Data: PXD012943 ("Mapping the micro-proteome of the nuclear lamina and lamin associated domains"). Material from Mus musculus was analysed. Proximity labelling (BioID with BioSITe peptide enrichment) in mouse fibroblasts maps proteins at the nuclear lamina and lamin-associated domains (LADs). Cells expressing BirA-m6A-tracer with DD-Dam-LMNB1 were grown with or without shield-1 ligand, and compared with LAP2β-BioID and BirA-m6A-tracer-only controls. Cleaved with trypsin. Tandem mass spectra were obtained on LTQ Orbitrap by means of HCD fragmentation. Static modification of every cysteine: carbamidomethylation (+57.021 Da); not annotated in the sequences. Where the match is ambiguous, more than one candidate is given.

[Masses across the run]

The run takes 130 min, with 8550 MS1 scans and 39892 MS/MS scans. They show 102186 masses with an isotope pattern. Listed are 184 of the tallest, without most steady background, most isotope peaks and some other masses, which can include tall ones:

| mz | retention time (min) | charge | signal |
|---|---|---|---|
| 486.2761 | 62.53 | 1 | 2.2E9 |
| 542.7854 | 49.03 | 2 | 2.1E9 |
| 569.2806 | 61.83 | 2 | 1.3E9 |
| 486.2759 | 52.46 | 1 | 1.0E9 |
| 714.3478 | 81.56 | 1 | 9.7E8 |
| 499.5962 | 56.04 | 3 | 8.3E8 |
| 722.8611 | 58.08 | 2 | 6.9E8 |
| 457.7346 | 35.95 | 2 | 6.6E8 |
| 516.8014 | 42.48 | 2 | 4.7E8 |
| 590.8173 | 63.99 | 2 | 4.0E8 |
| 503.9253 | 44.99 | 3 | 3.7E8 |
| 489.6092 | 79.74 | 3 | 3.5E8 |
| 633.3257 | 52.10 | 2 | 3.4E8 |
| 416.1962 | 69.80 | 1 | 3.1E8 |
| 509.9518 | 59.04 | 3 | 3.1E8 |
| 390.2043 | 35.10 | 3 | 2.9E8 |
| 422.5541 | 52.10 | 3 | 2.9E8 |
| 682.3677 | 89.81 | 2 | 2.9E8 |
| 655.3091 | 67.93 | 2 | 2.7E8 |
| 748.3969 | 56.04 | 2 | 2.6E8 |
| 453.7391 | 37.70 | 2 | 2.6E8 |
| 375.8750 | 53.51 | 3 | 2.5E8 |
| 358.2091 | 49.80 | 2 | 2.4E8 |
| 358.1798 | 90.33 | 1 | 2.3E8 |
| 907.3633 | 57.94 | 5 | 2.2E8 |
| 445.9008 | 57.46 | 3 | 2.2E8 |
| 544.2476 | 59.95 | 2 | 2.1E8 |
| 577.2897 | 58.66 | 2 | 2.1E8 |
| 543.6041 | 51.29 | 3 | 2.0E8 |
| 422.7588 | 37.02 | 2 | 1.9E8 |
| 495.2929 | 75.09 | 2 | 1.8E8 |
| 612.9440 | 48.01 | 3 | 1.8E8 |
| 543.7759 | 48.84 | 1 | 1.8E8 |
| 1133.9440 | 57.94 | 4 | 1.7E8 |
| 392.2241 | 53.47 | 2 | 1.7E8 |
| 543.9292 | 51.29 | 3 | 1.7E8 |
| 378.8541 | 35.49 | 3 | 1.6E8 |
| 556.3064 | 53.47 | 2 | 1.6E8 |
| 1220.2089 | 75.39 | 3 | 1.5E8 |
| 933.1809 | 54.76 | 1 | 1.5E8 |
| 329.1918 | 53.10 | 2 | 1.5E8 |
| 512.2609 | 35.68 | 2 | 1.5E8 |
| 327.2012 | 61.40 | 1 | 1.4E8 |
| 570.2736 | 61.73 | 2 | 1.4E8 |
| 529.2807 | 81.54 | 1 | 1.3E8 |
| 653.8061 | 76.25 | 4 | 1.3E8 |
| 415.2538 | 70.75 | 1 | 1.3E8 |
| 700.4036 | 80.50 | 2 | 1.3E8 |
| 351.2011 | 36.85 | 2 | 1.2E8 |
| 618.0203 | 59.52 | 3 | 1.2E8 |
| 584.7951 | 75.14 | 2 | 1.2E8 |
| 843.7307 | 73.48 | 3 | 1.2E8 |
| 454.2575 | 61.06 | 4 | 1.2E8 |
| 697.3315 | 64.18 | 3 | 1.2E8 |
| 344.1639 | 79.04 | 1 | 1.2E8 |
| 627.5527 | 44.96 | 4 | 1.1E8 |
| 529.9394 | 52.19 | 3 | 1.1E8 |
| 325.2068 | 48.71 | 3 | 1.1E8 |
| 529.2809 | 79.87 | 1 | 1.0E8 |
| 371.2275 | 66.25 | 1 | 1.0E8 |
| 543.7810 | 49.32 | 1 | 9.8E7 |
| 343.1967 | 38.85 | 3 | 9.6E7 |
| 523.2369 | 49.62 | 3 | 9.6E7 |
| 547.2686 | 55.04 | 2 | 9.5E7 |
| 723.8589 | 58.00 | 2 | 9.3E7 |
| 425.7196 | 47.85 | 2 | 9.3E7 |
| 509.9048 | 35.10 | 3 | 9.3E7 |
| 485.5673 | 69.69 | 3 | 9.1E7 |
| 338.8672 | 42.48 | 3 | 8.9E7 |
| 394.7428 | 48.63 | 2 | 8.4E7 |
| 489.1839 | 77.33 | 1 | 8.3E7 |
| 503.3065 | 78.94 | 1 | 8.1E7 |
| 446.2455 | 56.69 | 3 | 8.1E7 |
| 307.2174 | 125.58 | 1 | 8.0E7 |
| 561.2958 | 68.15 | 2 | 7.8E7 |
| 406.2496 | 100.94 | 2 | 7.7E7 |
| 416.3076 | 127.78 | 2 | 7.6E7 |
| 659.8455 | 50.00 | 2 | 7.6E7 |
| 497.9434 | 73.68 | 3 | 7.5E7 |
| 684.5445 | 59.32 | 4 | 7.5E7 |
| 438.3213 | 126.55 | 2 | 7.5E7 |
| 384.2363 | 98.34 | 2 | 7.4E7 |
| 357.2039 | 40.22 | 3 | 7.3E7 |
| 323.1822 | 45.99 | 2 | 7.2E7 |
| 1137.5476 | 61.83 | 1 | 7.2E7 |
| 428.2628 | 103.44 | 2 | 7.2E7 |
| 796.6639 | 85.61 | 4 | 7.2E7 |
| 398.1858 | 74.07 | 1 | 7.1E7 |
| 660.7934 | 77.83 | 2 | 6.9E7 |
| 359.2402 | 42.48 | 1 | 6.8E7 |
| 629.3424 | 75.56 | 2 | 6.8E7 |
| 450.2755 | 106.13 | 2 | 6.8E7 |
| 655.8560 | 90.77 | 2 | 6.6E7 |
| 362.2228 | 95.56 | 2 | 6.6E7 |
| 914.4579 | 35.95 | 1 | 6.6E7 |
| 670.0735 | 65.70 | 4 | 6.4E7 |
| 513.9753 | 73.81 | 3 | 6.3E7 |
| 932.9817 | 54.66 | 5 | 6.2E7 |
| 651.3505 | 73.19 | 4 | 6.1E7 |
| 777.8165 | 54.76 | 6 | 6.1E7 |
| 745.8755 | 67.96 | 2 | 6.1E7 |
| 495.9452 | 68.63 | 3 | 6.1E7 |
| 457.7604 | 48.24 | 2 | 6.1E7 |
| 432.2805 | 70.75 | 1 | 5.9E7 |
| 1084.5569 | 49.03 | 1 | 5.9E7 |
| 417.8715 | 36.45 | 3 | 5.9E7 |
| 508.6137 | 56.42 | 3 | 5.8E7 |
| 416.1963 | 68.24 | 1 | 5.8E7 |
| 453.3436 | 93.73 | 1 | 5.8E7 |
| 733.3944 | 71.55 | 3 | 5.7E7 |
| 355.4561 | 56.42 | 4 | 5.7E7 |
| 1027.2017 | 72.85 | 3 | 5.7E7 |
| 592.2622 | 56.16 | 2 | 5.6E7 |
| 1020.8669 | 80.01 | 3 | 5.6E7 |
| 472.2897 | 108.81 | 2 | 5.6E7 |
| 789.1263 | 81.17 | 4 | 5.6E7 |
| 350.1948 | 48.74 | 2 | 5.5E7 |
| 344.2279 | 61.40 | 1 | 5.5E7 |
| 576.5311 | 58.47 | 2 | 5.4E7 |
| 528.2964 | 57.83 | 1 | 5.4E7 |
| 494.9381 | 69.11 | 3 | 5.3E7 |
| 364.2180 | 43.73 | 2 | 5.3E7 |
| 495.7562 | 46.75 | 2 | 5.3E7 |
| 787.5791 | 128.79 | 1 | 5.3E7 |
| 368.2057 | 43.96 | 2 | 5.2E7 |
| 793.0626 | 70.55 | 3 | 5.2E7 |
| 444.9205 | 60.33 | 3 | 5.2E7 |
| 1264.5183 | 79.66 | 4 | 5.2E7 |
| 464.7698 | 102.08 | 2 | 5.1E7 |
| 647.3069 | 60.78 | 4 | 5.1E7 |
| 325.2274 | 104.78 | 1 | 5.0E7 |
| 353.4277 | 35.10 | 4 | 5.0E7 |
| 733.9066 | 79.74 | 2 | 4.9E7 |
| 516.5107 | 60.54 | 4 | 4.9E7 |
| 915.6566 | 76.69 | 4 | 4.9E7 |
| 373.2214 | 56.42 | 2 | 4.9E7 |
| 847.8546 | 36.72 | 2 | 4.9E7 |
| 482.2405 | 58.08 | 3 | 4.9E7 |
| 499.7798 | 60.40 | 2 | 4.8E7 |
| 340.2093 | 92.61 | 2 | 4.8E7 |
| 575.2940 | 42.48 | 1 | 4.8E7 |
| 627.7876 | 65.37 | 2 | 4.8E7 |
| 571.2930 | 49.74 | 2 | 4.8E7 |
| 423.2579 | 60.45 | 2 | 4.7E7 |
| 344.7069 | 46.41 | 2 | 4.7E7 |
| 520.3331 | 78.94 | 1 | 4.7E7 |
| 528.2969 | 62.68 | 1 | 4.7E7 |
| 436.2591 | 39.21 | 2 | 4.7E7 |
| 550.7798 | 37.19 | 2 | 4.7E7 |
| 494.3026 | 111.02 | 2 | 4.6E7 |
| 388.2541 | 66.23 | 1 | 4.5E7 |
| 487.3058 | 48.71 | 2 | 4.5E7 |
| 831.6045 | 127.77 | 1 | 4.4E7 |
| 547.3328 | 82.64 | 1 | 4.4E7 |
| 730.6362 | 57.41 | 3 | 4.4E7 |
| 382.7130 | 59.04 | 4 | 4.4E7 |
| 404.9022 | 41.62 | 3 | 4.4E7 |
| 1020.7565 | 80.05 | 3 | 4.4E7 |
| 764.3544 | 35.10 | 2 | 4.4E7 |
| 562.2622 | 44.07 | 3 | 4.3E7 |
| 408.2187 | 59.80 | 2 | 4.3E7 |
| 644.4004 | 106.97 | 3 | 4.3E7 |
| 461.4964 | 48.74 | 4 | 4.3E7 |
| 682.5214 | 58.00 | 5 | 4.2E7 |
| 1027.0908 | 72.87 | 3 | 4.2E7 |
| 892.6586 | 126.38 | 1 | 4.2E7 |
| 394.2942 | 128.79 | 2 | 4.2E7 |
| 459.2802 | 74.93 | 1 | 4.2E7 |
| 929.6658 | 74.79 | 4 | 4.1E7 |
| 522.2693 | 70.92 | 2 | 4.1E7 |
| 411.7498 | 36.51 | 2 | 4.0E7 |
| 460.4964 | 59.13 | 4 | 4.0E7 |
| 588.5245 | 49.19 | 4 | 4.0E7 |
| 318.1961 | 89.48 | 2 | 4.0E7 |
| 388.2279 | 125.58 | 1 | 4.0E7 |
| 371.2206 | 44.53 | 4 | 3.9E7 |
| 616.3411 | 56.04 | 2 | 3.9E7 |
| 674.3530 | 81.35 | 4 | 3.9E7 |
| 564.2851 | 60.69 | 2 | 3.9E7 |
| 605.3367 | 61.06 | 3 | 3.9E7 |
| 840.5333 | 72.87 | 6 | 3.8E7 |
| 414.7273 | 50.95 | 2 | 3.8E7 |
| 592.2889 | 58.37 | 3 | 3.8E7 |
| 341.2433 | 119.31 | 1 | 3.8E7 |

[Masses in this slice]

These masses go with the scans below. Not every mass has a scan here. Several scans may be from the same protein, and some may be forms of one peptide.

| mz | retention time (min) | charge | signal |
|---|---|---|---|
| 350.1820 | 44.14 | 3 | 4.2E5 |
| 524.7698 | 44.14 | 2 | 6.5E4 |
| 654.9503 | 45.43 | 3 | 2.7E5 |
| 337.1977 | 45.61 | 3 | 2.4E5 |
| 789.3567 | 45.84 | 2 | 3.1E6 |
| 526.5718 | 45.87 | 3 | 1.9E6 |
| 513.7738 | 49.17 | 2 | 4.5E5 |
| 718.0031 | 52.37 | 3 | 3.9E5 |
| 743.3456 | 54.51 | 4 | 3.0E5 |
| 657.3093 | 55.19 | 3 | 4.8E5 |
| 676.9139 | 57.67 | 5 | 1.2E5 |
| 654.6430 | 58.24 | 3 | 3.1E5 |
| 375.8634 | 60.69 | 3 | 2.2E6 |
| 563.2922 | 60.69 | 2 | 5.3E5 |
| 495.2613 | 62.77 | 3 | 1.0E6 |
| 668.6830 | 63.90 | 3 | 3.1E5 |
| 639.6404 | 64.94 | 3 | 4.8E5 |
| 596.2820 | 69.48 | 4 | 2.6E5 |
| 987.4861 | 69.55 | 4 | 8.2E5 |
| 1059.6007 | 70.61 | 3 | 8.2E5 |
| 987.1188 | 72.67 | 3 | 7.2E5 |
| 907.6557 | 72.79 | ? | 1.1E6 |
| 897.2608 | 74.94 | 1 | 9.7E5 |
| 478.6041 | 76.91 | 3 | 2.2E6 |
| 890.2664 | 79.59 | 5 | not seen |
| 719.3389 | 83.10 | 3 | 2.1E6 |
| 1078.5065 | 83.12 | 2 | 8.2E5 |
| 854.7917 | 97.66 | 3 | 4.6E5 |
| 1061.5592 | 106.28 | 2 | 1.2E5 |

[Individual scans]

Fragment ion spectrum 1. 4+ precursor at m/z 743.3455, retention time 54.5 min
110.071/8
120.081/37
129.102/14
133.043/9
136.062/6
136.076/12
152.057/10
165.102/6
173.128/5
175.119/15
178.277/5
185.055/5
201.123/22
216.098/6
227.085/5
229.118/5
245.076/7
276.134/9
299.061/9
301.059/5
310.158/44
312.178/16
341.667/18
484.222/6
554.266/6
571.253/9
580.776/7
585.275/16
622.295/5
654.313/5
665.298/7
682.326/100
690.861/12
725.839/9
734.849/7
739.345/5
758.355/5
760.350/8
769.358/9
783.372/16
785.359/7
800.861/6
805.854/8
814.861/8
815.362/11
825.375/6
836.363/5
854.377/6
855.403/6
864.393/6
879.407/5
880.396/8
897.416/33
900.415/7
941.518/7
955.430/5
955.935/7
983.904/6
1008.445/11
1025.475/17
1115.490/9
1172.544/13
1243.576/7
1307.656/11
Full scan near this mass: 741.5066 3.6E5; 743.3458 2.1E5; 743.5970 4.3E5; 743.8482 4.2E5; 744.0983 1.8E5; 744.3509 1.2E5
ID: LSEK(bio)PARGGDSGSCVAFQNTPGSEHR [30%]
Peak assignments: immonium H (110.071), immonium F (120.081), immonium C(cam) (133.043), a2 (173.128), y1 (175.119), b2 (201.123), internal-NT (216.098), internal-FQ (276.134), y2 (312.178), y6 2+ (341.667), internal-EK(bio) (484.222), internal-PARGGD (554.266), internal-SEK(bio) (571.253), y5 (585.275), y11 2+ (622.295), y6-NH3 (665.298), y6 (682.326), b13-H2O 2+ (725.839), b13 2+ (734.849), y7 (783.372), b14-H2O 2+ (805.854), b14 2+ (814.861), y15-NH3 2+ (815.362), b15 2+ (864.393), y8-H2O (879.407), y8-NH3 (880.396), y8 (897.416), y9-NH3 (1008.445), y9 (1025.475), y10 (1172.544), y11 (1243.576)

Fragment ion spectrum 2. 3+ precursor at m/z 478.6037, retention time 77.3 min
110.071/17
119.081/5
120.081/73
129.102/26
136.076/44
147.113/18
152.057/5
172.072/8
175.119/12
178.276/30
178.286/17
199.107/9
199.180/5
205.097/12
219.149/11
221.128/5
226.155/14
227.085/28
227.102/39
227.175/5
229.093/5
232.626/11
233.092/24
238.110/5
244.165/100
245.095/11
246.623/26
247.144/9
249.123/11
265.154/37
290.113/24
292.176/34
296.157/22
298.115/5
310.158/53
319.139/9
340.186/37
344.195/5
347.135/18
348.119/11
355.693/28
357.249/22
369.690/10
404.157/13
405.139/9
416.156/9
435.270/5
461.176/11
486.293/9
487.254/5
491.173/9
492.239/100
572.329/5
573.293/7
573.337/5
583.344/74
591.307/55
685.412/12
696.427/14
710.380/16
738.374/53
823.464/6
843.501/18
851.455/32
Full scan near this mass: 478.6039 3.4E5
ID: K(bio)HVFLPELPK [90%]
Peak assignments: immonium H (110.071), immonium F (120.081), y1-H2O (129.102), y1 (147.113), internal-PE-CO (199.107), internal-VF-CO (219.149), y2-H2O (226.155), internal-PE (227.102), b2-NH3 2+ (238.110), y2 (244.165), b2 2+ (246.623), internal-VF (247.144), y5 2+ (292.176), b3 2+ (296.157), internal-LPE (340.186), y3 (357.249), b4 2+ (369.690), y4 (486.293), internal-FLPE (487.254), b2 (492.239), b3-H2O (573.293), y5 (583.344), b3 (591.307), y6 (696.427), a4 (710.380), b4 (738.374), a5 (823.464), y7 (843.501), b5 (851.455)

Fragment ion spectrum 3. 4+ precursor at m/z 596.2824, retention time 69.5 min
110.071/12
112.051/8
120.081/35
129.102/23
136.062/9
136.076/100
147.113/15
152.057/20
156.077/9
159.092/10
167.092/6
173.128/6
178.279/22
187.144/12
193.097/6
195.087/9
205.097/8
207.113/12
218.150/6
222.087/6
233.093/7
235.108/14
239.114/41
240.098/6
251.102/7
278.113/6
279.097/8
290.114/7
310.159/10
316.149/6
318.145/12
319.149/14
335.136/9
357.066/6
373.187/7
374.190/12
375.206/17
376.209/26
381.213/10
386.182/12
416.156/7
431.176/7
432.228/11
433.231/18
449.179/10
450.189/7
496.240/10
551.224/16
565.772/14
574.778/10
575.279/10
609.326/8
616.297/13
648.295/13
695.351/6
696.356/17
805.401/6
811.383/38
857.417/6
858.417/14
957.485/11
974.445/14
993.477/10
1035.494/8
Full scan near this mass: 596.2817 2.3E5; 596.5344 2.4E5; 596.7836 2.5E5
ID: THFGGGKTTGFGM(ox)IYDSLDYAK [99%]
Peak assignments: immonium H (110.071), immonium F (120.081), y1-H2O (129.102), immonium Y (136.076), y1 (147.113), internal-FG (205.097), internal-YA-CO (207.113), y2 (218.150), internal-YA (235.108), b2 (239.114), internal-YD-CO (251.102), internal-YD (279.097), internal-DSL (316.149), y3 (381.213), b3 (386.182), internal-DSLD (431.176), y4 (496.240), b12-H2O 2+ (565.772), b12 2+ (574.778), b12 2+ 13C (575.279), y5 (609.326), b13 2+ (648.295), y6 (696.356), y7 (811.383), y8 (974.445)

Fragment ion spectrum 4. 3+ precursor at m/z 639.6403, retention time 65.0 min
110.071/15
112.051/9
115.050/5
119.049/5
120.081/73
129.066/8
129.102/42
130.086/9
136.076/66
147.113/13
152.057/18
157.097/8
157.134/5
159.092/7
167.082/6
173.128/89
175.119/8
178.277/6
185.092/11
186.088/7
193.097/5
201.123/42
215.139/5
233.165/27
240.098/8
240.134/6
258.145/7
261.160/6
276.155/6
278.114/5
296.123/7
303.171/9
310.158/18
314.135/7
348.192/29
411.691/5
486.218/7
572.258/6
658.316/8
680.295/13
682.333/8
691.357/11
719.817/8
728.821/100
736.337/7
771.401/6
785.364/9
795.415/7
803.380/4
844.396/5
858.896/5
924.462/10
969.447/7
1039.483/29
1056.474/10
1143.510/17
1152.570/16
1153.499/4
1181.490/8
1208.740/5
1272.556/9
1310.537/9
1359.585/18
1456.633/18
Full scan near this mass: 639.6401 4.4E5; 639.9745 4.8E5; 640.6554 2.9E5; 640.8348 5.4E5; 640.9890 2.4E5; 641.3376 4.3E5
ID: SLFIPSESSYDRCVEK [99%]
Peak assignments: immonium F (120.081), y1-H2O (129.102), y1-NH3 (130.086), immonium Y (136.076), y1 (147.113), internal-PS-CO (157.097), internal-PS-H2O (167.082), a2 (173.128), internal-PS (185.092), b2 (201.123), internal-LF-CO (233.165), y2-H2O (258.145), internal-LF (261.160), y2 (276.155), internal-PSE-H2O (296.123), internal-PSE (314.135), b3 (348.192), y9 2+ (572.258), y11 2+ (680.295), y5 (691.357), y12-H2O 2+ (719.817), y12 2+ (728.821), y13 2+ (785.364), y14 2+ (858.896), y7 (969.447), y8 (1056.474), y9 (1143.510), y10 (1272.556), y11 (1359.585), y12 (1456.633)

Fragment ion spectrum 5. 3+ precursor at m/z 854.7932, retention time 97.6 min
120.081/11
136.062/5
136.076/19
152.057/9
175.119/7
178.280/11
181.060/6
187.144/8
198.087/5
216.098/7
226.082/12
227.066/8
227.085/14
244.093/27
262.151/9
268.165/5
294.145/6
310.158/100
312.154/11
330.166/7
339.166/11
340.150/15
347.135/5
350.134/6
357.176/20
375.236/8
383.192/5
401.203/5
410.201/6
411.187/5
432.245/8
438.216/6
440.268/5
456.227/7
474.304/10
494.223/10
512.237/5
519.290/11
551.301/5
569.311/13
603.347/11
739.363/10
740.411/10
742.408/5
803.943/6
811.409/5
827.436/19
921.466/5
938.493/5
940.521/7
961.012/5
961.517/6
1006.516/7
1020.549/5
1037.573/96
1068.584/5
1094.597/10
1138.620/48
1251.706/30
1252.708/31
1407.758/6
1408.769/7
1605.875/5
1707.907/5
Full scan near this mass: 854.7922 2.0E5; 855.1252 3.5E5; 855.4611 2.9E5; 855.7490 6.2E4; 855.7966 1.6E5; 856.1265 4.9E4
ID: QDLATLDVTK(bio)LTPLSHEVISR [90%]
Peak assignments: y1 (175.119), a2 (216.098), b2-H2O (226.082), b2-NH3 (227.066), b2 (244.093), y2 (262.151), internal-TLD-H2O (312.154), internal-TLD (330.166), b3-H2O (339.166), b3-NH3 (340.150), b3 (357.176), y3 (375.236), internal-DLAT (401.203), b4-H2O (410.201), b4-NH3 (411.187), internal-TK(bio)-H2O (438.216), internal-TK(bio) (456.227), y4 (474.304), b5-NH3 (512.237), y9 2+ (519.290), internal-TK(bio)L-H2O (551.301), internal-TK(bio)L (569.311), y5 (603.347), b7-H2O (739.363), y6 (740.411), y7 (827.436), y8 (940.521), y15 2+ (961.012), y15 2+ 13C (961.517), y9-NH3 (1020.549), y9 (1037.573), y18-H2O 2+ (1094.597), y10 (1138.620), y11 (1251.706), y11 13C (1252.708), y12 (1605.875)

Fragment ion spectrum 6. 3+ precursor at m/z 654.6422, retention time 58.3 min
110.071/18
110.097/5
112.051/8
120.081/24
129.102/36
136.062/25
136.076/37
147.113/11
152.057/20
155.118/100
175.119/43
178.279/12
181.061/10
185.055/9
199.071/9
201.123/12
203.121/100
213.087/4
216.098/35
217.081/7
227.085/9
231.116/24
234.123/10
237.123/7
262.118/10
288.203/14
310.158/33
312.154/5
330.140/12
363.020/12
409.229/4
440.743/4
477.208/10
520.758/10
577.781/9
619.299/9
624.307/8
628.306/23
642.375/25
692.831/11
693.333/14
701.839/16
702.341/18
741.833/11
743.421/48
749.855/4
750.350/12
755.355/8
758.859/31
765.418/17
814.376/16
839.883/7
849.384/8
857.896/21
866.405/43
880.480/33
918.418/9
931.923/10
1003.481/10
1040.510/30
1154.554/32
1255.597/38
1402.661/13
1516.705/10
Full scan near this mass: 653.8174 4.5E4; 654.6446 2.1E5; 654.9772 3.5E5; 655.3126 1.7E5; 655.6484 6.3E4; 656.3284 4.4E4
ID: VMSQNFTNCHTK(bio)IR [90%]
Peak assignments: immonium H (110.071), immonium F (120.081), y1 (175.119), a2 (203.121), internal-SQ (216.098), b2 (231.116), internal-NF-CO (234.123), internal-NF (262.118), y2 (288.203), internal-SQN (330.140), y5 2+ (440.743), internal-SQNF (477.208), y6 2+ (520.758), y7 2+ (577.781), y8-H2O 2+ (619.299), y8 2+ (628.306), y3 (642.375), y9-H2O 2+ (692.831), y9-H2O 2+ 13C (693.333), y9 2+ (701.839), y9 2+ 13C (702.341), y4 (743.421), y10-H2O 2+ (749.855), y10-NH3 2+ (750.350), y10 2+ (758.859), y11-NH3 2+ (814.376), y12-NH3 2+ (857.896), y12 2+ (866.405), y5 (880.480), y13 2+ (931.923), y6 (1040.510), y7 (1154.554), y8 (1255.597), y9 (1402.661), y10 (1516.705)

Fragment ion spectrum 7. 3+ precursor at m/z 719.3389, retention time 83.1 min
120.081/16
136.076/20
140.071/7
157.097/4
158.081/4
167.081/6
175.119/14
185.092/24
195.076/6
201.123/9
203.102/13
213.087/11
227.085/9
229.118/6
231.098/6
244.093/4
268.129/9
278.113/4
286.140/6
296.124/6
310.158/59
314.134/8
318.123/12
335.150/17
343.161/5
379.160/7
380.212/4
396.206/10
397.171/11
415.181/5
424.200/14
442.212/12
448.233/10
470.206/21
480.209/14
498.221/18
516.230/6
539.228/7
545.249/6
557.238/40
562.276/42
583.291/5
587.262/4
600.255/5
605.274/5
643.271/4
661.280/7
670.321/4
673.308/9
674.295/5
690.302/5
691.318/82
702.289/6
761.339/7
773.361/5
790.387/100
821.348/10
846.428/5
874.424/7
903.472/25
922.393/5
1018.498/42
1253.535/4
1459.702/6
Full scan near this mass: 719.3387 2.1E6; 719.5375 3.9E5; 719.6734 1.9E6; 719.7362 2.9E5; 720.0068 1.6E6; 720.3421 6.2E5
ID: ETTTTYSK(bio)DIVENICR [90%]
Peak assignments: immonium Y (136.076), y1 (175.119), internal-DI-CO (201.123), a2 (203.102), b2-H2O (213.087), internal-DI (229.118), b2 (231.098), internal-EN (244.093), b3-H2O (314.134), y2-NH3 (318.123), y2 (335.150), internal-VEN (343.161), b4-H2O (415.181), internal-SK(bio)-H2O (424.200), internal-SK(bio) (442.212), y3 (448.233), internal-K(bio)D (470.206), b5-H2O (516.230), internal-SK(bio)D-H2O (539.228), y4-NH3 (545.249), internal-SK(bio)D (557.238), y4 (562.276), internal-K(bio)DI (583.291), internal-YSK(bio)-H2O (587.262), internal-YSK(bio) (605.274), internal-SK(bio)DI (670.321), y5-H2O (673.308), y5-NH3 (674.295), y5 (691.318), y6-NH3 (773.361), y6 (790.387), y7 (903.472), y8 (1018.498), b9 (1253.535), y10 (1459.702)

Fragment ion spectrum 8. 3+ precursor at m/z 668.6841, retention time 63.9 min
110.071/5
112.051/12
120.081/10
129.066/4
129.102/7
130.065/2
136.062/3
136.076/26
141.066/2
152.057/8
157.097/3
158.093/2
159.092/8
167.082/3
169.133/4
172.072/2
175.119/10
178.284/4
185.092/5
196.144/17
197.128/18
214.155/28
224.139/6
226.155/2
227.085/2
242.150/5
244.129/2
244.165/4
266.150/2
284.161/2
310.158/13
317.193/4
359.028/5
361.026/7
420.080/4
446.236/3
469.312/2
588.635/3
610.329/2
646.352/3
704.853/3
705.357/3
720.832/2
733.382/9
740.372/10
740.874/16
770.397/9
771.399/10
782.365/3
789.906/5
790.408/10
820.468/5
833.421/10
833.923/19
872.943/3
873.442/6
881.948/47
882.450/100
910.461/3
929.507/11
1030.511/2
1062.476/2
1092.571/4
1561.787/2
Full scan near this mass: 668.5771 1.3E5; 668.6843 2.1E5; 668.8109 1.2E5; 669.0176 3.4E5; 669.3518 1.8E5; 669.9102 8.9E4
ID: QLPSVACRYPVSSIEAAR [99%]
Peak assignments: immonium Y (136.076), y1-NH3 (158.093), y1 (175.119), a2 (214.155), b2-H2O (224.139), b2 (242.150), internal-PSV-H2O (266.150), internal-PSV (284.161), y3 (317.193), y4 (446.236), y6 (646.352), y12 2+ (704.853), y12 2+ 13C (705.357), y7 (733.382), y13 2+ (740.372), y13 2+ 13C (740.874), b14-NH3 2+ (771.399), y14 2+ (789.906), y15 2+ (833.421), y15 2+ 13C (833.923), y16-H2O 2+ (872.943), y16-NH3 2+ (873.442), y16 2+ (881.948), y9 (929.507), y10 (1092.571), y14-NH3 (1561.787)

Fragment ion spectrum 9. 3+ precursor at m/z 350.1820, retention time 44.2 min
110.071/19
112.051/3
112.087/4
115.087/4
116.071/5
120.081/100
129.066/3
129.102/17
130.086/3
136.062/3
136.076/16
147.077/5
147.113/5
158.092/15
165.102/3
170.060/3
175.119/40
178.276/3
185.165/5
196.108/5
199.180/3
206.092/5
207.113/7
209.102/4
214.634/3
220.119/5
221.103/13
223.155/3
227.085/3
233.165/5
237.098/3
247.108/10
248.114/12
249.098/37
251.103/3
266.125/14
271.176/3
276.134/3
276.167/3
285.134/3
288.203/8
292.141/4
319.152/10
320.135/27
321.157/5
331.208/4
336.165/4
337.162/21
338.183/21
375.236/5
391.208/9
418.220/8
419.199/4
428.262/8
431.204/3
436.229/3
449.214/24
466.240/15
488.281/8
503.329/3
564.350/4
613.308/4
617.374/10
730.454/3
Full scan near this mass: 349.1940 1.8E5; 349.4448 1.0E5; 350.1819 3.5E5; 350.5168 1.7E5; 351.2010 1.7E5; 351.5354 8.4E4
ID: QHAVFQYR [99%]
Peak assignments: immonium H (110.071), immonium R-NH3 (112.087), immonium F (120.081), immonium Y (136.076), y1-NH3 (158.092), y1 (175.119), internal-HA (209.102), b2-H2O (248.114), b2-NH3 (249.098), b2 (266.125), internal-FQ (276.134), b3-H2O (319.152), b3-NH3 (320.135), y2-NH3 (321.157), b3 (337.162), y2 (338.183), b4-H2O (418.220), b4-NH3 (419.199), b4 (436.229), y3-NH3 (449.214), y3 (466.240), y4 (613.308)

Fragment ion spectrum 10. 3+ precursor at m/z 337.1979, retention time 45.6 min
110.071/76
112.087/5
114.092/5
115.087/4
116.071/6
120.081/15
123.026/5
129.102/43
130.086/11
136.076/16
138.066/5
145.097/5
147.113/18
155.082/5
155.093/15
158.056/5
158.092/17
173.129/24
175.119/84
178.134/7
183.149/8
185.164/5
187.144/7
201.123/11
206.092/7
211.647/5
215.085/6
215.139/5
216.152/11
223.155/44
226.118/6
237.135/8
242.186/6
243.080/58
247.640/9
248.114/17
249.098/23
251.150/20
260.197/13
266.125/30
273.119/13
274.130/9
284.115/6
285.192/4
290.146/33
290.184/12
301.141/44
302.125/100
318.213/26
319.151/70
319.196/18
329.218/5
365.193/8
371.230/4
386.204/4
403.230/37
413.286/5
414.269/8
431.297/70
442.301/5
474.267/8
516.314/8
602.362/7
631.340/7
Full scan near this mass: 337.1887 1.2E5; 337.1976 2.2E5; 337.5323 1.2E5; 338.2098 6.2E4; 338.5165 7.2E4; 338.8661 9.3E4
ID: HIKDLLDR [99%]
Peak assignments: immonium H (110.071), immonium R-NH3 (112.087), y1-NH3 (158.092), y1 (175.119), a2 (223.155), b4 2+ (247.640), b2 (251.150), y2-NH3 (273.119), y2 (290.146), y3-NH3 (386.204), y3 (403.230), y4 (516.314), y5 (631.340)

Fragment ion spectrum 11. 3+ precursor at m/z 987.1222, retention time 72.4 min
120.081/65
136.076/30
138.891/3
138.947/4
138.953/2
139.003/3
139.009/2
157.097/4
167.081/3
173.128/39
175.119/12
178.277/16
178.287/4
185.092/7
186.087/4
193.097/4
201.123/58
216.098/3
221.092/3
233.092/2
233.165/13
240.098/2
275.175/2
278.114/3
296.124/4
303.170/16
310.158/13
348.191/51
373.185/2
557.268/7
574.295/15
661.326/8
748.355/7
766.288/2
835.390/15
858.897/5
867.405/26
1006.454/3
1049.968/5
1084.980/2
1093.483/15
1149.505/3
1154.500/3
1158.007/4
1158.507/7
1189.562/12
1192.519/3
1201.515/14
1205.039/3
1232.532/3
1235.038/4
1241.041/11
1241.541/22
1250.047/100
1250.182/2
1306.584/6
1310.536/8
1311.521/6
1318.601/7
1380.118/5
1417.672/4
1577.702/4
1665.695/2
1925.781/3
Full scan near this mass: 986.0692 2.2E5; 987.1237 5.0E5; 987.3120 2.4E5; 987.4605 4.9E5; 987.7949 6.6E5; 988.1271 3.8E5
Compared with scan 4, the neutral mass is about 1042.45 Da heavier. Shared peaks include that scan's b2 and b3. Shifted by that mass, divided by the ion's charge: scan 4's y1 to 1189.562 (y9 here), y2 to 1318.601 (y10 here), y9 2+ to 1093.483 (y17 2+ here), y11 2+ to 1201.515 (y19 2+ here), y12 2+ to 1250.047 (y20 2+ here).
ID: SLFIPSESSYDRCVEK(bio)SSSPSSQR [90%]
Peak assignments: immonium F (120.081), immonium Y (136.076), internal-PS-CO (157.097), internal-PS-H2O (167.081), a2 (173.128), y1 (175.119), internal-PS (185.092), b2 (201.123), internal-SQ (216.098), b3 (348.191), y3-NH3 (373.185), y5-NH3 (557.268), y5 (574.295), y6 (661.326), y7 (748.355), y8 (835.390), y13-NH3 2+ (858.897), y13 2+ (867.405), y15 2+ (1006.454), y16 2+ (1049.968), y17 2+ (1093.483), y18 2+ (1158.007), y18 2+ 13C (1158.507), y9 (1189.562), y19-H2O 2+ (1192.519), y19 2+ (1201.515), y20-H2O 2+ (1241.041), y20-NH3 2+ (1241.541), y20 2+ (1250.047), y21 2+ (1306.584), y10 (1318.601), y22 2+ (1380.118), y11 (1417.672), y12 (1577.702)

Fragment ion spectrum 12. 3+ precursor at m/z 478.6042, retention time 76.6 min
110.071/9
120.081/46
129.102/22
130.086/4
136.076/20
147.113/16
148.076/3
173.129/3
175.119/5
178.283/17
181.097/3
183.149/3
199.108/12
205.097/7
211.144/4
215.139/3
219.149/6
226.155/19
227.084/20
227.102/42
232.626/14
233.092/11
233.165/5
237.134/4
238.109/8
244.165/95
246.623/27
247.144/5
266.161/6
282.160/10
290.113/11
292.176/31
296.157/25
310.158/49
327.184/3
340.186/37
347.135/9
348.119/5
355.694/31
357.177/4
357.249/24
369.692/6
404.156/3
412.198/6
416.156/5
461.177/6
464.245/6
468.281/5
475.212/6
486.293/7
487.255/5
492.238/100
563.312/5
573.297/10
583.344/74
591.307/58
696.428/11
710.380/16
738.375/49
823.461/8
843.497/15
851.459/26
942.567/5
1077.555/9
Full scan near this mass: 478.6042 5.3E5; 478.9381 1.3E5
The same precursor as scan 2. Shared peaks include that scan's y1, y2, y3, y4, y5, y5 2+, y6 and y7.
ID: K(bio)HVFLPELPK [90%]
Peak assignments: immonium H (110.071), immonium F (120.081), y1-H2O (129.102), y1-NH3 (130.086), y1 (147.113), internal-LP-CO (183.149), internal-PE-CO (199.108), internal-LP (211.144), internal-VF-CO (219.149), y2-H2O (226.155), internal-PE (227.102), internal-HV (237.134), b2-NH3 2+ (238.109), y2 (244.165), b2 2+ (246.623), internal-VF (247.144), y5 2+ (292.176), b3 2+ (296.157), a1 (327.184), internal-LPE (340.186), y3 (357.249), b4 2+ (369.692), a2 (464.245), y4-H2O (468.281), b2-NH3 (475.212), y4 (486.293), internal-FLPE (487.255), b2 (492.238), a3 (563.312), b3-H2O (573.297), y5 (583.344), b3 (591.307), y6 (696.428), a4 (710.380), b4 (738.375), a5 (823.461), y7 (843.497), b5 (851.459), y8 (942.567), b7 (1077.555)

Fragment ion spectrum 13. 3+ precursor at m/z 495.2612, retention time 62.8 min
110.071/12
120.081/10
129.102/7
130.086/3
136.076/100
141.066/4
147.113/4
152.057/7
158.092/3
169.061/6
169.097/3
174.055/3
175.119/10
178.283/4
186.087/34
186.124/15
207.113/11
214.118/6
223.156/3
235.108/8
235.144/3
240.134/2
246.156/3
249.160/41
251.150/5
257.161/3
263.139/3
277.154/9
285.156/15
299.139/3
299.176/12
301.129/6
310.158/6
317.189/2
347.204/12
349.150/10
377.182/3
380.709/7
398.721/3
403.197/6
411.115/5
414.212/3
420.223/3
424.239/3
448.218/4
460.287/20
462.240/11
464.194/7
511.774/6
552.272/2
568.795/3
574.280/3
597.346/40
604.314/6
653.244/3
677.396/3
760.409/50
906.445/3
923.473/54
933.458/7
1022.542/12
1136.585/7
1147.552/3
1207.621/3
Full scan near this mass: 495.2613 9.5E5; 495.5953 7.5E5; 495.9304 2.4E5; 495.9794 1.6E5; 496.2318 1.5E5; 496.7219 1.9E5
ID: LYANVYYHITAR [99%]
Peak assignments: immonium H (110.071), immonium Y (136.076), y1-NH3 (158.092), y1 (175.119), internal-AN (186.087), internal-NV-CO (186.124), internal-YA-CO (207.113), internal-NV (214.118), internal-HI-CO (223.156), internal-YA (235.108), internal-VY-CO (235.144), y2 (246.156), a2 (249.160), internal-HI (251.150), internal-VY (263.139), b2 (277.154), internal-ANV (285.156), y5 2+ (299.176), internal-YH (301.129), y3 (347.204), internal-YAN (349.150), internal-NVY (377.182), y6 2+ (380.709), internal-YHI (414.212), internal-YANV (448.218), y4 (460.287), internal-YYH (464.194), y8 2+ (511.774), y9 2+ (568.795), y5 (597.346), y10 2+ (604.314), y6 (760.409), y7-NH3 (906.445), y7 (923.473), y8 (1022.542), y9 (1136.585), y10 (1207.621)

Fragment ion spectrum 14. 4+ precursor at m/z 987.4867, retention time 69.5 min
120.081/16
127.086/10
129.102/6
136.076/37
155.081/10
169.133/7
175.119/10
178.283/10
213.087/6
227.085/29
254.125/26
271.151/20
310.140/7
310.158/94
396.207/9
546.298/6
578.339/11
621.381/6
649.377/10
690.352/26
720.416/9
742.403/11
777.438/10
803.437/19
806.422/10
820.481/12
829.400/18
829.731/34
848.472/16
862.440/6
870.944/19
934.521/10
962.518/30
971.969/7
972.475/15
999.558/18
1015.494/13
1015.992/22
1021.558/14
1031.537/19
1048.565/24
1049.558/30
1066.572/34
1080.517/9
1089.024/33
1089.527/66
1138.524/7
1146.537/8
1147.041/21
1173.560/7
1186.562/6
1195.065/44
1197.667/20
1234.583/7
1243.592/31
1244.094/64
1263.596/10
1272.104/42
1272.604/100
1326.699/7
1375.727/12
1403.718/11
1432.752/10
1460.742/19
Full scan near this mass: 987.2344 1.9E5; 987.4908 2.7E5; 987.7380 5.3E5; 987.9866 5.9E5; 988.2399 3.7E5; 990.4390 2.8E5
ID: NRPPLAAGANSK(bio)GPPDFSSDEEREPTPVLGSGASVGR at M+1 [90%]
Peak assignments: immonium F (120.081), internal-GP-CO (127.086), internal-GP (155.081), y1 (175.119), internal-PD (213.087), b2-NH3 (254.125), b2 (271.151), internal-PPD (310.140), y6 (546.298), b5 (578.339), a6 (621.381), b6 (649.377), y8 (690.352), b7 (720.416), b8 (777.438), y9 (803.437), y16 2+ (806.422), a9 (820.481), y24 3+ (829.400), y24 3+ 13C (829.731), b9 (848.472), y17-NH3 2+ (862.440), y17 2+ (870.944), a10 (934.521), b10 (962.518), y19 2+ (971.969), y19 2+ 13C (972.475), y11 (999.558), y20 2+ (1015.494), y20 2+ 13C (1015.992), a11 (1021.558), b11-H2O (1031.537), b11 (1049.558), y21-NH3 2+ (1080.517), y21 2+ (1089.024), y21 2+ 13C (1089.527), y22 2+ (1146.537), y22 2+ 13C (1147.041), y23-NH3 2+ (1186.562), y23 2+ (1195.065), y13 (1197.667), y24-H2O 2+ (1234.583), y24 2+ (1243.592), y24 2+ 13C (1244.094), y25-NH3 2+ (1263.596), y25 2+ (1272.104), y25 2+ 13C (1272.604), y14 (1326.699), a12 (1375.727), b12 (1403.718), a13 (1432.752), b13 (1460.742)

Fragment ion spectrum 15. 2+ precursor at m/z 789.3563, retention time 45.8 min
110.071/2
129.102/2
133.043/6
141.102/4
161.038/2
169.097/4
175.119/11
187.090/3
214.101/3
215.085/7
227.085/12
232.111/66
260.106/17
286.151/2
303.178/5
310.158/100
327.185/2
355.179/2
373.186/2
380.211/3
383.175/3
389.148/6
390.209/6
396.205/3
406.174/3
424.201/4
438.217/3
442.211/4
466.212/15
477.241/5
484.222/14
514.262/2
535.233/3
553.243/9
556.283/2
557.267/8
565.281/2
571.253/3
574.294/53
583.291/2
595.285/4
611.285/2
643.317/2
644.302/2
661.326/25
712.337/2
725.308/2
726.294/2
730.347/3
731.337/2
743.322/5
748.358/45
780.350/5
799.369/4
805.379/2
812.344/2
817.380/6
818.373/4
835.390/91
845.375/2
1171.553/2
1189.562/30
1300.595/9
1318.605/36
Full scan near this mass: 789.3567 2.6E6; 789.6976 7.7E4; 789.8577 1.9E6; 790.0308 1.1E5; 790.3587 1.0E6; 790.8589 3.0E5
Against scan 11, the neutral mass is about 1381.65 Da lighter. The peaks in common include scan 11's y1, y5, y6, y7, y8, y9 and y10.
ID: CVEK(bio)SSSPSSQR [90%]
Peak assignments: a1 (133.043), y1 (175.119), a2 (232.111), b2 (260.106), y2-NH3 (286.151), y2 (303.178), y3-NH3 (373.186), b3 (389.148), y3 (390.209), internal-K(bio)S-H2O (424.201), internal-K(bio)S (442.211), internal-EK(bio)-H2O (466.212), y4 (477.241), internal-EK(bio) (484.222), internal-EK(bio)S-H2O (553.243), y5-H2O (556.283), y5-NH3 (557.267), internal-VEK(bio)-H2O (565.281), internal-EK(bio)S (571.253), y5 (574.294), internal-VEK(bio) (583.291), y9 2+ (595.285), y6-H2O (643.317), y6-NH3 (644.302), y6 (661.326), b4-H2O (725.308), b4-NH3 (726.294), y7-H2O (730.347), y7-NH3 (731.337), b4 (743.322), y7 (748.358), precursor-H2O 2+ (780.350), b5-H2O (812.344), y8-H2O (817.380), y8 (835.390), y9-H2O (1171.553), y9 (1189.562), y10-H2O (1300.595), y10 (1318.605)

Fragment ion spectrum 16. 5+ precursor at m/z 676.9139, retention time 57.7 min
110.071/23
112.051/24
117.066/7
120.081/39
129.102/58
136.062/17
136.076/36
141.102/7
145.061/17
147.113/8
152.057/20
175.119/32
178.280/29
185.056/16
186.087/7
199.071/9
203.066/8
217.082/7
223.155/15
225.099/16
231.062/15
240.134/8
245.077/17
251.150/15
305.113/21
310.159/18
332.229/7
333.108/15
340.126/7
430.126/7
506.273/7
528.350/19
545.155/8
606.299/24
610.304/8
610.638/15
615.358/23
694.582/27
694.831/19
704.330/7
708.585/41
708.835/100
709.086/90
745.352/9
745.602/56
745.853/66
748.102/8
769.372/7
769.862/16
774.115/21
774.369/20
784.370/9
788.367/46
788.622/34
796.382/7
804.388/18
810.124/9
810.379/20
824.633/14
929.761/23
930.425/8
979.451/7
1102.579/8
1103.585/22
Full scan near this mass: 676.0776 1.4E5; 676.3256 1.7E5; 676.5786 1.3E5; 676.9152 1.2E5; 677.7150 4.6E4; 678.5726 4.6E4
ID: unknown

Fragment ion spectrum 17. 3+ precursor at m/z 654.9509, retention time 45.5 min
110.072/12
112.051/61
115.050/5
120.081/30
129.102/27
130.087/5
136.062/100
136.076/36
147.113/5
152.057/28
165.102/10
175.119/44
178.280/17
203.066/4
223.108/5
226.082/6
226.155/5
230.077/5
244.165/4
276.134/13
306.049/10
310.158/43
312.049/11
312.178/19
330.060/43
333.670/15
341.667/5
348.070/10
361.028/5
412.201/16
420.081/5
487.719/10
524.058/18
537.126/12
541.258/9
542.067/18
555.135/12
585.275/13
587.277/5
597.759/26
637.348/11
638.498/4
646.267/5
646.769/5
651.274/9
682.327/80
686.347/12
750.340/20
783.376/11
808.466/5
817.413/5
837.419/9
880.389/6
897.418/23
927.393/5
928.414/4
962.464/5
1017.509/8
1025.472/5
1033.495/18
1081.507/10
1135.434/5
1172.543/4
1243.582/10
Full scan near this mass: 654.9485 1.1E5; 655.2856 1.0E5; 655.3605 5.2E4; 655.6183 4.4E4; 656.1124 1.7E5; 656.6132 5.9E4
ID: GGDSGSCVAFQNTPGSEHR [99%]
Peak assignments: immonium H (110.072), b2 (115.050), immonium F (120.081), y1 (175.119), b3 (230.077), y2 (312.178), y6 2+ (341.667), y5 (585.275), y6 (682.327), y7 (783.376), y8-NH3 (880.389), y8 (897.418), y9 (1025.472), y10 (1172.543), y11 (1243.582)

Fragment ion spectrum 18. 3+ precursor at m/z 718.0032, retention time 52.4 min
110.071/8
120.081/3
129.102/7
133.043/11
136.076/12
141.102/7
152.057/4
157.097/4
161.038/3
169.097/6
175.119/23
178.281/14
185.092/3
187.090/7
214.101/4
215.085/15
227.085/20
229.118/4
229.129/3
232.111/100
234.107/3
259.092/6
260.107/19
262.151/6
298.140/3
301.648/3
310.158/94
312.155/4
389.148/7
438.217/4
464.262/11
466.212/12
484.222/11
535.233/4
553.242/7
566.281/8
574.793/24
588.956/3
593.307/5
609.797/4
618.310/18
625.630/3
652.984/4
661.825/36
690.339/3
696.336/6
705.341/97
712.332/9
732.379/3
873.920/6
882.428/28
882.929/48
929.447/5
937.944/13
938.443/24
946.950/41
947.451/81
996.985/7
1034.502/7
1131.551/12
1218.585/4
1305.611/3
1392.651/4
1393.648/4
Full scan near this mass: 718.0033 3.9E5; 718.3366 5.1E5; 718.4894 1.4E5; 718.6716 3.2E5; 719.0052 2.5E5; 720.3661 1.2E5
Relative to scan 15, this peptide measures about 574.29 Da heavier. Recurring here: scan 15's b2, b3 and y1. Shifted by that mass, divided by the ion's charge: that scan's y9 2+ to 882.428 (y14 2+ here).
ID: CVEK(bio)SSSPSSQREFAAR [90%]
Peak assignments: immonium F (120.081), a1 (133.043), internal-SP-CO (157.097), y1 (175.119), internal-SP (185.092), internal-VE (229.118), y2-NH3 (229.129), a2 (232.111), b2 (260.107), b3 (389.148), y4 (464.262), internal-EK(bio)-H2O (466.212), internal-EK(bio) (484.222), y10-NH3 2+ (566.281), y10 2+ (574.793), y5 (593.307), y11-NH3 2+ (609.797), y11 2+ (618.310), y12 2+ (661.825), y13-H2O 2+ (696.336), y13 2+ (705.341), precursor-NH3 3+ (712.332), y6-NH3 (732.379), y14-NH3 2+ (873.920), y14 2+ (882.428), y14 2+ 13C (882.929), y15-H2O 2+ (937.944), y15-NH3 2+ (938.443), y15 2+ (946.950), y15 2+ 13C (947.451), y9-NH3 (1034.502), y10-NH3 (1131.551), y11-NH3 (1218.585), y12-NH3 (1305.611), y13-NH3 (1392.651), y13-NH3 13C (1393.648)

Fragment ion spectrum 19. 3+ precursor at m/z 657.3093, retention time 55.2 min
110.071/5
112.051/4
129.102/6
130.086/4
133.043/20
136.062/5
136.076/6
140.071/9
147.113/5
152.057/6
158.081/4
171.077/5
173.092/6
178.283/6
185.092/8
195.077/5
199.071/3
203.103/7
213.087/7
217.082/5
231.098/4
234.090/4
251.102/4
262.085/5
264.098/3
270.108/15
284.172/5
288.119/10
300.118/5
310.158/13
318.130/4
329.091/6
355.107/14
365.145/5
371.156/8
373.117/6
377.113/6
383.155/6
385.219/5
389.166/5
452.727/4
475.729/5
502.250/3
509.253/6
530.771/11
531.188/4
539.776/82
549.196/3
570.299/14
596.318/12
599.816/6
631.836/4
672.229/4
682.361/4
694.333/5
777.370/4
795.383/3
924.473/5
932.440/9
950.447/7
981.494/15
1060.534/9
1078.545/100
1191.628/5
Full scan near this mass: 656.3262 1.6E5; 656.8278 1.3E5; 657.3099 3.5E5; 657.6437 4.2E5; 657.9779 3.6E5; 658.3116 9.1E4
ID: ETCTDTALPGK(bio)GQTHK [90%]
Peak assignments: immonium H (110.071), y1-H2O (129.102), y1-NH3 (130.086), immonium C(cam) (133.043), y1 (147.113), internal-TA (173.092), internal-TD-H2O (199.071), a2 (203.103), b2-H2O (213.087), internal-TD (217.082), b2 (231.098), internal-TC-CO (234.090), internal-TC (262.085), internal-DTA-H2O (270.108), y2 (284.172), internal-DTA (288.119), internal-TDT-H2O (300.118), internal-TDT (318.130), b3-H2O (373.117), internal-CTD (377.113), y3 (385.219), internal-TDTA (389.166), internal-PGK(bio) (509.253), y8-H2O 2+ (530.771), y8 2+ (539.776), y5 (570.299), y9 2+ (596.318), y10 2+ (631.836), y11 2+ (682.361), internal-PGK(bio)GQ (694.333), internal-PGK(bio)GQT (795.383), y6 (924.473), y7 (981.494), y8-H2O (1060.534), y8 (1078.545), y9 (1191.628)

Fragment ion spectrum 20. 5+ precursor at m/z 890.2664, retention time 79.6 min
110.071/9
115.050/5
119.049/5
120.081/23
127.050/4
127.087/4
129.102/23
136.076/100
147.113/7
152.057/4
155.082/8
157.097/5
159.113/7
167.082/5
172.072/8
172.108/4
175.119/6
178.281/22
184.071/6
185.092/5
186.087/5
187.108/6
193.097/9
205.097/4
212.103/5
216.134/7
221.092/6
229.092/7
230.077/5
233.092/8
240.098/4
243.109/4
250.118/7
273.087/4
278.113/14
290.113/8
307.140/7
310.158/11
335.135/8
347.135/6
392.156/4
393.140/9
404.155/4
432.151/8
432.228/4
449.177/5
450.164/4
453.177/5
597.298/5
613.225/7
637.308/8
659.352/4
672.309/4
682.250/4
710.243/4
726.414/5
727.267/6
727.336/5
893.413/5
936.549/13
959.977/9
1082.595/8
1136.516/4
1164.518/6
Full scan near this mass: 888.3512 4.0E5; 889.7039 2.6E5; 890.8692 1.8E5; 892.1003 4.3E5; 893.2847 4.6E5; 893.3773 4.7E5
ID: SVVSHSLTTLGVEVSK(bio)PPPQHDKIEASEPSFPLHESILK at M+1 [20%] or SVVSHSLTTLGVEVSKPPPQHDK(bio)IEASEPSFPLHESILK at M+1 [20%]
Too few site-determining ions to place the modification firmly.
Peak assignments (first sequence): immonium H (110.071), immonium F (120.081), y1-H2O (129.102), y1 (147.113), a2 (159.113), b2 (187.108), b6 (597.298), y6 (726.414), y8 (936.549)

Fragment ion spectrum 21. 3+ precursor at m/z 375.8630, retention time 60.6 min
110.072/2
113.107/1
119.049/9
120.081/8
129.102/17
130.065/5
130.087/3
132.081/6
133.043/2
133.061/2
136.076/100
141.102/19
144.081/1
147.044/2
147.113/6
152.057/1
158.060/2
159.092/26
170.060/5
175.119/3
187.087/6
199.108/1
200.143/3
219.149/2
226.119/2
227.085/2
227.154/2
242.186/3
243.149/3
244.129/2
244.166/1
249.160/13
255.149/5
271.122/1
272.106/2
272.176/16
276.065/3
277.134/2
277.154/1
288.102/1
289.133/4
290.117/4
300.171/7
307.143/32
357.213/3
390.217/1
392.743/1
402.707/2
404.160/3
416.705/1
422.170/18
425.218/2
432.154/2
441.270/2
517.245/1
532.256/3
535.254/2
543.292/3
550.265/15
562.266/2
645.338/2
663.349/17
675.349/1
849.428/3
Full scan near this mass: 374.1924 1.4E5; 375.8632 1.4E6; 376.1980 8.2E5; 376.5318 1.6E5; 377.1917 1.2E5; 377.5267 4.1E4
ID: YLWLKDCK [99%]
Peak assignments: y1-H2O (129.102), y1-NH3 (130.087), immonium C(cam) (133.043), immonium Y (136.076), y1 (147.113), immonium W (159.092), internal-LK (242.186), internal-KD (244.129), a2 (249.160), internal-LW-CO (272.176), internal-DC (276.065), b2 (277.154), y2-H2O (289.133), y2-NH3 (290.117), internal-LW (300.171), y2 (307.143), internal-LKD (357.213), y3-H2O (404.160), y6-NH3 2+ (416.705), y3 (422.170), y6 2+ (425.218), internal-LKDC (517.245), y4-H2O (532.256), internal-WLKD (543.292), y4 (550.265), y5-H2O (645.338), y5 (663.349), y6 (849.428)

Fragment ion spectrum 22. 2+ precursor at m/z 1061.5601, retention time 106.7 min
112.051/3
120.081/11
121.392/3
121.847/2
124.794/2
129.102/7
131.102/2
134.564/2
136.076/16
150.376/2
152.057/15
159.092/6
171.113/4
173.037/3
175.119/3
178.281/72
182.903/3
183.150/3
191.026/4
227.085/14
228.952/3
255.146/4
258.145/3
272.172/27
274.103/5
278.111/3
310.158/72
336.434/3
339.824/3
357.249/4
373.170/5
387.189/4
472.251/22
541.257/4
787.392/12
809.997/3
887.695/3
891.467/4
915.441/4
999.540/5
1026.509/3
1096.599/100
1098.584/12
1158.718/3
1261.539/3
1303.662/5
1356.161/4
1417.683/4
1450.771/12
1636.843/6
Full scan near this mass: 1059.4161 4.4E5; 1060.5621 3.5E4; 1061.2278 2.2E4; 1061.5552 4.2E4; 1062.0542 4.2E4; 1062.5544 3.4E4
ID: VASDIWK(bio)PVLSIDAEPR [90%]
Peak assignments: immonium W (159.092), b2 (171.113), y1 (175.119), y2-NH3 (255.146), b3 (258.145), y2 (272.172), internal-ASD (274.103), b4 (373.170), internal-ASDI (387.189), y4 (472.251), internal-WK(bio) (541.257), y7 (787.392), y9 (999.540), b7 (1026.509), y10 (1096.599), y11 (1450.771), y12 (1636.843)

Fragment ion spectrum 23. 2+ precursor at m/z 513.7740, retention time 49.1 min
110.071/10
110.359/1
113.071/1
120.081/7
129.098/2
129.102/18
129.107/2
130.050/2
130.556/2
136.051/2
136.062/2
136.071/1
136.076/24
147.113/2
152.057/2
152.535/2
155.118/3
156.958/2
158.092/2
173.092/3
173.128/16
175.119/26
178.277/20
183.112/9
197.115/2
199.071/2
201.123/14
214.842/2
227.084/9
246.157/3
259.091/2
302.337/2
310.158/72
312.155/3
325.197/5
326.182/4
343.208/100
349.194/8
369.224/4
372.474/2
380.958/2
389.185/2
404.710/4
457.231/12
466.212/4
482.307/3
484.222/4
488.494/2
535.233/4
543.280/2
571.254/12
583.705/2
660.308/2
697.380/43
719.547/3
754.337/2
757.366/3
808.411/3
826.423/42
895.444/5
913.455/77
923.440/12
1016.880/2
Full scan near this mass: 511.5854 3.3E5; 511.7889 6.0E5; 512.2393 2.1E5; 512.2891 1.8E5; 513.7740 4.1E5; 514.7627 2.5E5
ID: LSEK(bio)PAR [90%]
Peak assignments: y1-NH3 (158.092), a2 (173.128), y1 (175.119), b2-H2O (183.112), b2 (201.123), y2 (246.157), b3-H2O (312.155), y3-H2O (325.197), y3-NH3 (326.182), y3 (343.208), y4 2+ (349.194), y5-H2O 2+ (404.710), y6 2+ (457.231), internal-EK(bio)-H2O (466.212), internal-EK(bio) (484.222), internal-SEK(bio) (571.254), y4 (697.380), y5-H2O (808.411), y5 (826.423), y6-H2O (895.444), y6 (913.455)

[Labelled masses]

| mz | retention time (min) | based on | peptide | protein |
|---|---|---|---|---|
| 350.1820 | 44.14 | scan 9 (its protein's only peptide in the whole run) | QHAVFQYR | Snip1 (rests on one peptide) |
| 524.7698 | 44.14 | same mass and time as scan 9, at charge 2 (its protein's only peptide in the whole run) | QHAVFQYR | Snip1 (rests on one peptide) |
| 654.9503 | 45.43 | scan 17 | GGDSGSCVAFQNTPGSEHR | Tmpo |
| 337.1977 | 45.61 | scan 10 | HIKDLLDR | Prc1 |
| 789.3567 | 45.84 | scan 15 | CVEK(bio)SSSPSSQR | Tmpo |
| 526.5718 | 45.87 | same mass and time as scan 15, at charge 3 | CVEK(bio)SSSPSSQR | Tmpo |
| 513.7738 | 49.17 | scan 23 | LSEK(bio)PAR | Tmpo |
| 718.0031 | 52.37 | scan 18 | CVEK(bio)SSSPSSQREFAAR | Tmpo |
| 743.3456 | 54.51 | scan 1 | LSEK(bio)PARGGDSGSCVAFQNTPGSEHR (only a guess) | Tmpo, if the peptide is right |
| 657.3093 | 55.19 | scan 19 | ETCTDTALPGK(bio)GQTHK | Tmpo |
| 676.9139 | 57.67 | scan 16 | not assigned | - |
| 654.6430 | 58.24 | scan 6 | VMSQNFTNCHTK(bio)IR | G3bp1 |
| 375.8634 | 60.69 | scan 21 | YLWLKDCK | Tmpo |
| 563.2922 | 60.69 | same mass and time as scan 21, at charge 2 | YLWLKDCK | Tmpo |
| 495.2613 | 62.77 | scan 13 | LYANVYYHITAR | Champ1 |
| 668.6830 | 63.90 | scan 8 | QLPSVACRYPVSSIEAAR | Tmpo |
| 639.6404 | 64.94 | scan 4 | SLFIPSESSYDRCVEK | Tmpo |
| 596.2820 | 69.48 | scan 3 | THFGGGKTTGFGM(ox)IYDSLDYAK | Rps24 |
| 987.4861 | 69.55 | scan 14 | NRPPLAAGANSK(bio)GPPDFSSDEEREPTPVLGSGASVGR at M+1 | Tmpo |
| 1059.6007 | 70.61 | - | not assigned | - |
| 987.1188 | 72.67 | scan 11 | SLFIPSESSYDRCVEK(bio)SSSPSSQR | Tmpo |
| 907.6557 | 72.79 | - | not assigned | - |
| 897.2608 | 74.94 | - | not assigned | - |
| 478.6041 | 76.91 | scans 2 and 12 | K(bio)HVFLPELPK | Champ1 |
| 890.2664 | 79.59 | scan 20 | SVVSHSLTTLGVEVSK(bio)PPPQHDKIEASEPSFPLHESILK at M+1 (only a guess) | Tmpo, if the peptide is right |
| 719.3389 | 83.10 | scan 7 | ETTTTYSK(bio)DIVENICR | Tmpo |
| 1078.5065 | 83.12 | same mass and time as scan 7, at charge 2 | ETTTTYSK(bio)DIVENICR | Tmpo |
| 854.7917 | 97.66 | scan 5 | QDLATLDVTK(bio)LTPLSHEVISR | Eif2s3x |
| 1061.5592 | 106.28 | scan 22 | VASDIWK(bio)PVLSIDAEPR | Champ1 |

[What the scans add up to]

- Scans 2, 12, 13 and 22: 3 peptides of Chromosome alignment-maintaining phosphoprotein 1 (Champ1, Q8K327). These scans cover residues 73-84, 500-516 and 546-555 of its 802 residues.
- Scans 4, 7, 8, 11, 14, 15, 17, 18, 19, 21 and 23: 11 peptides of Lamina-associated polypeptide 2, isoforms alpha/zeta (Tmpo, Q61033). These scans cover residues 49-85, 252-267, 273-301, 314-329, 430-455, 511-528 and 651-658 of its 693 residues. Scans 1 and 20 may belong here too.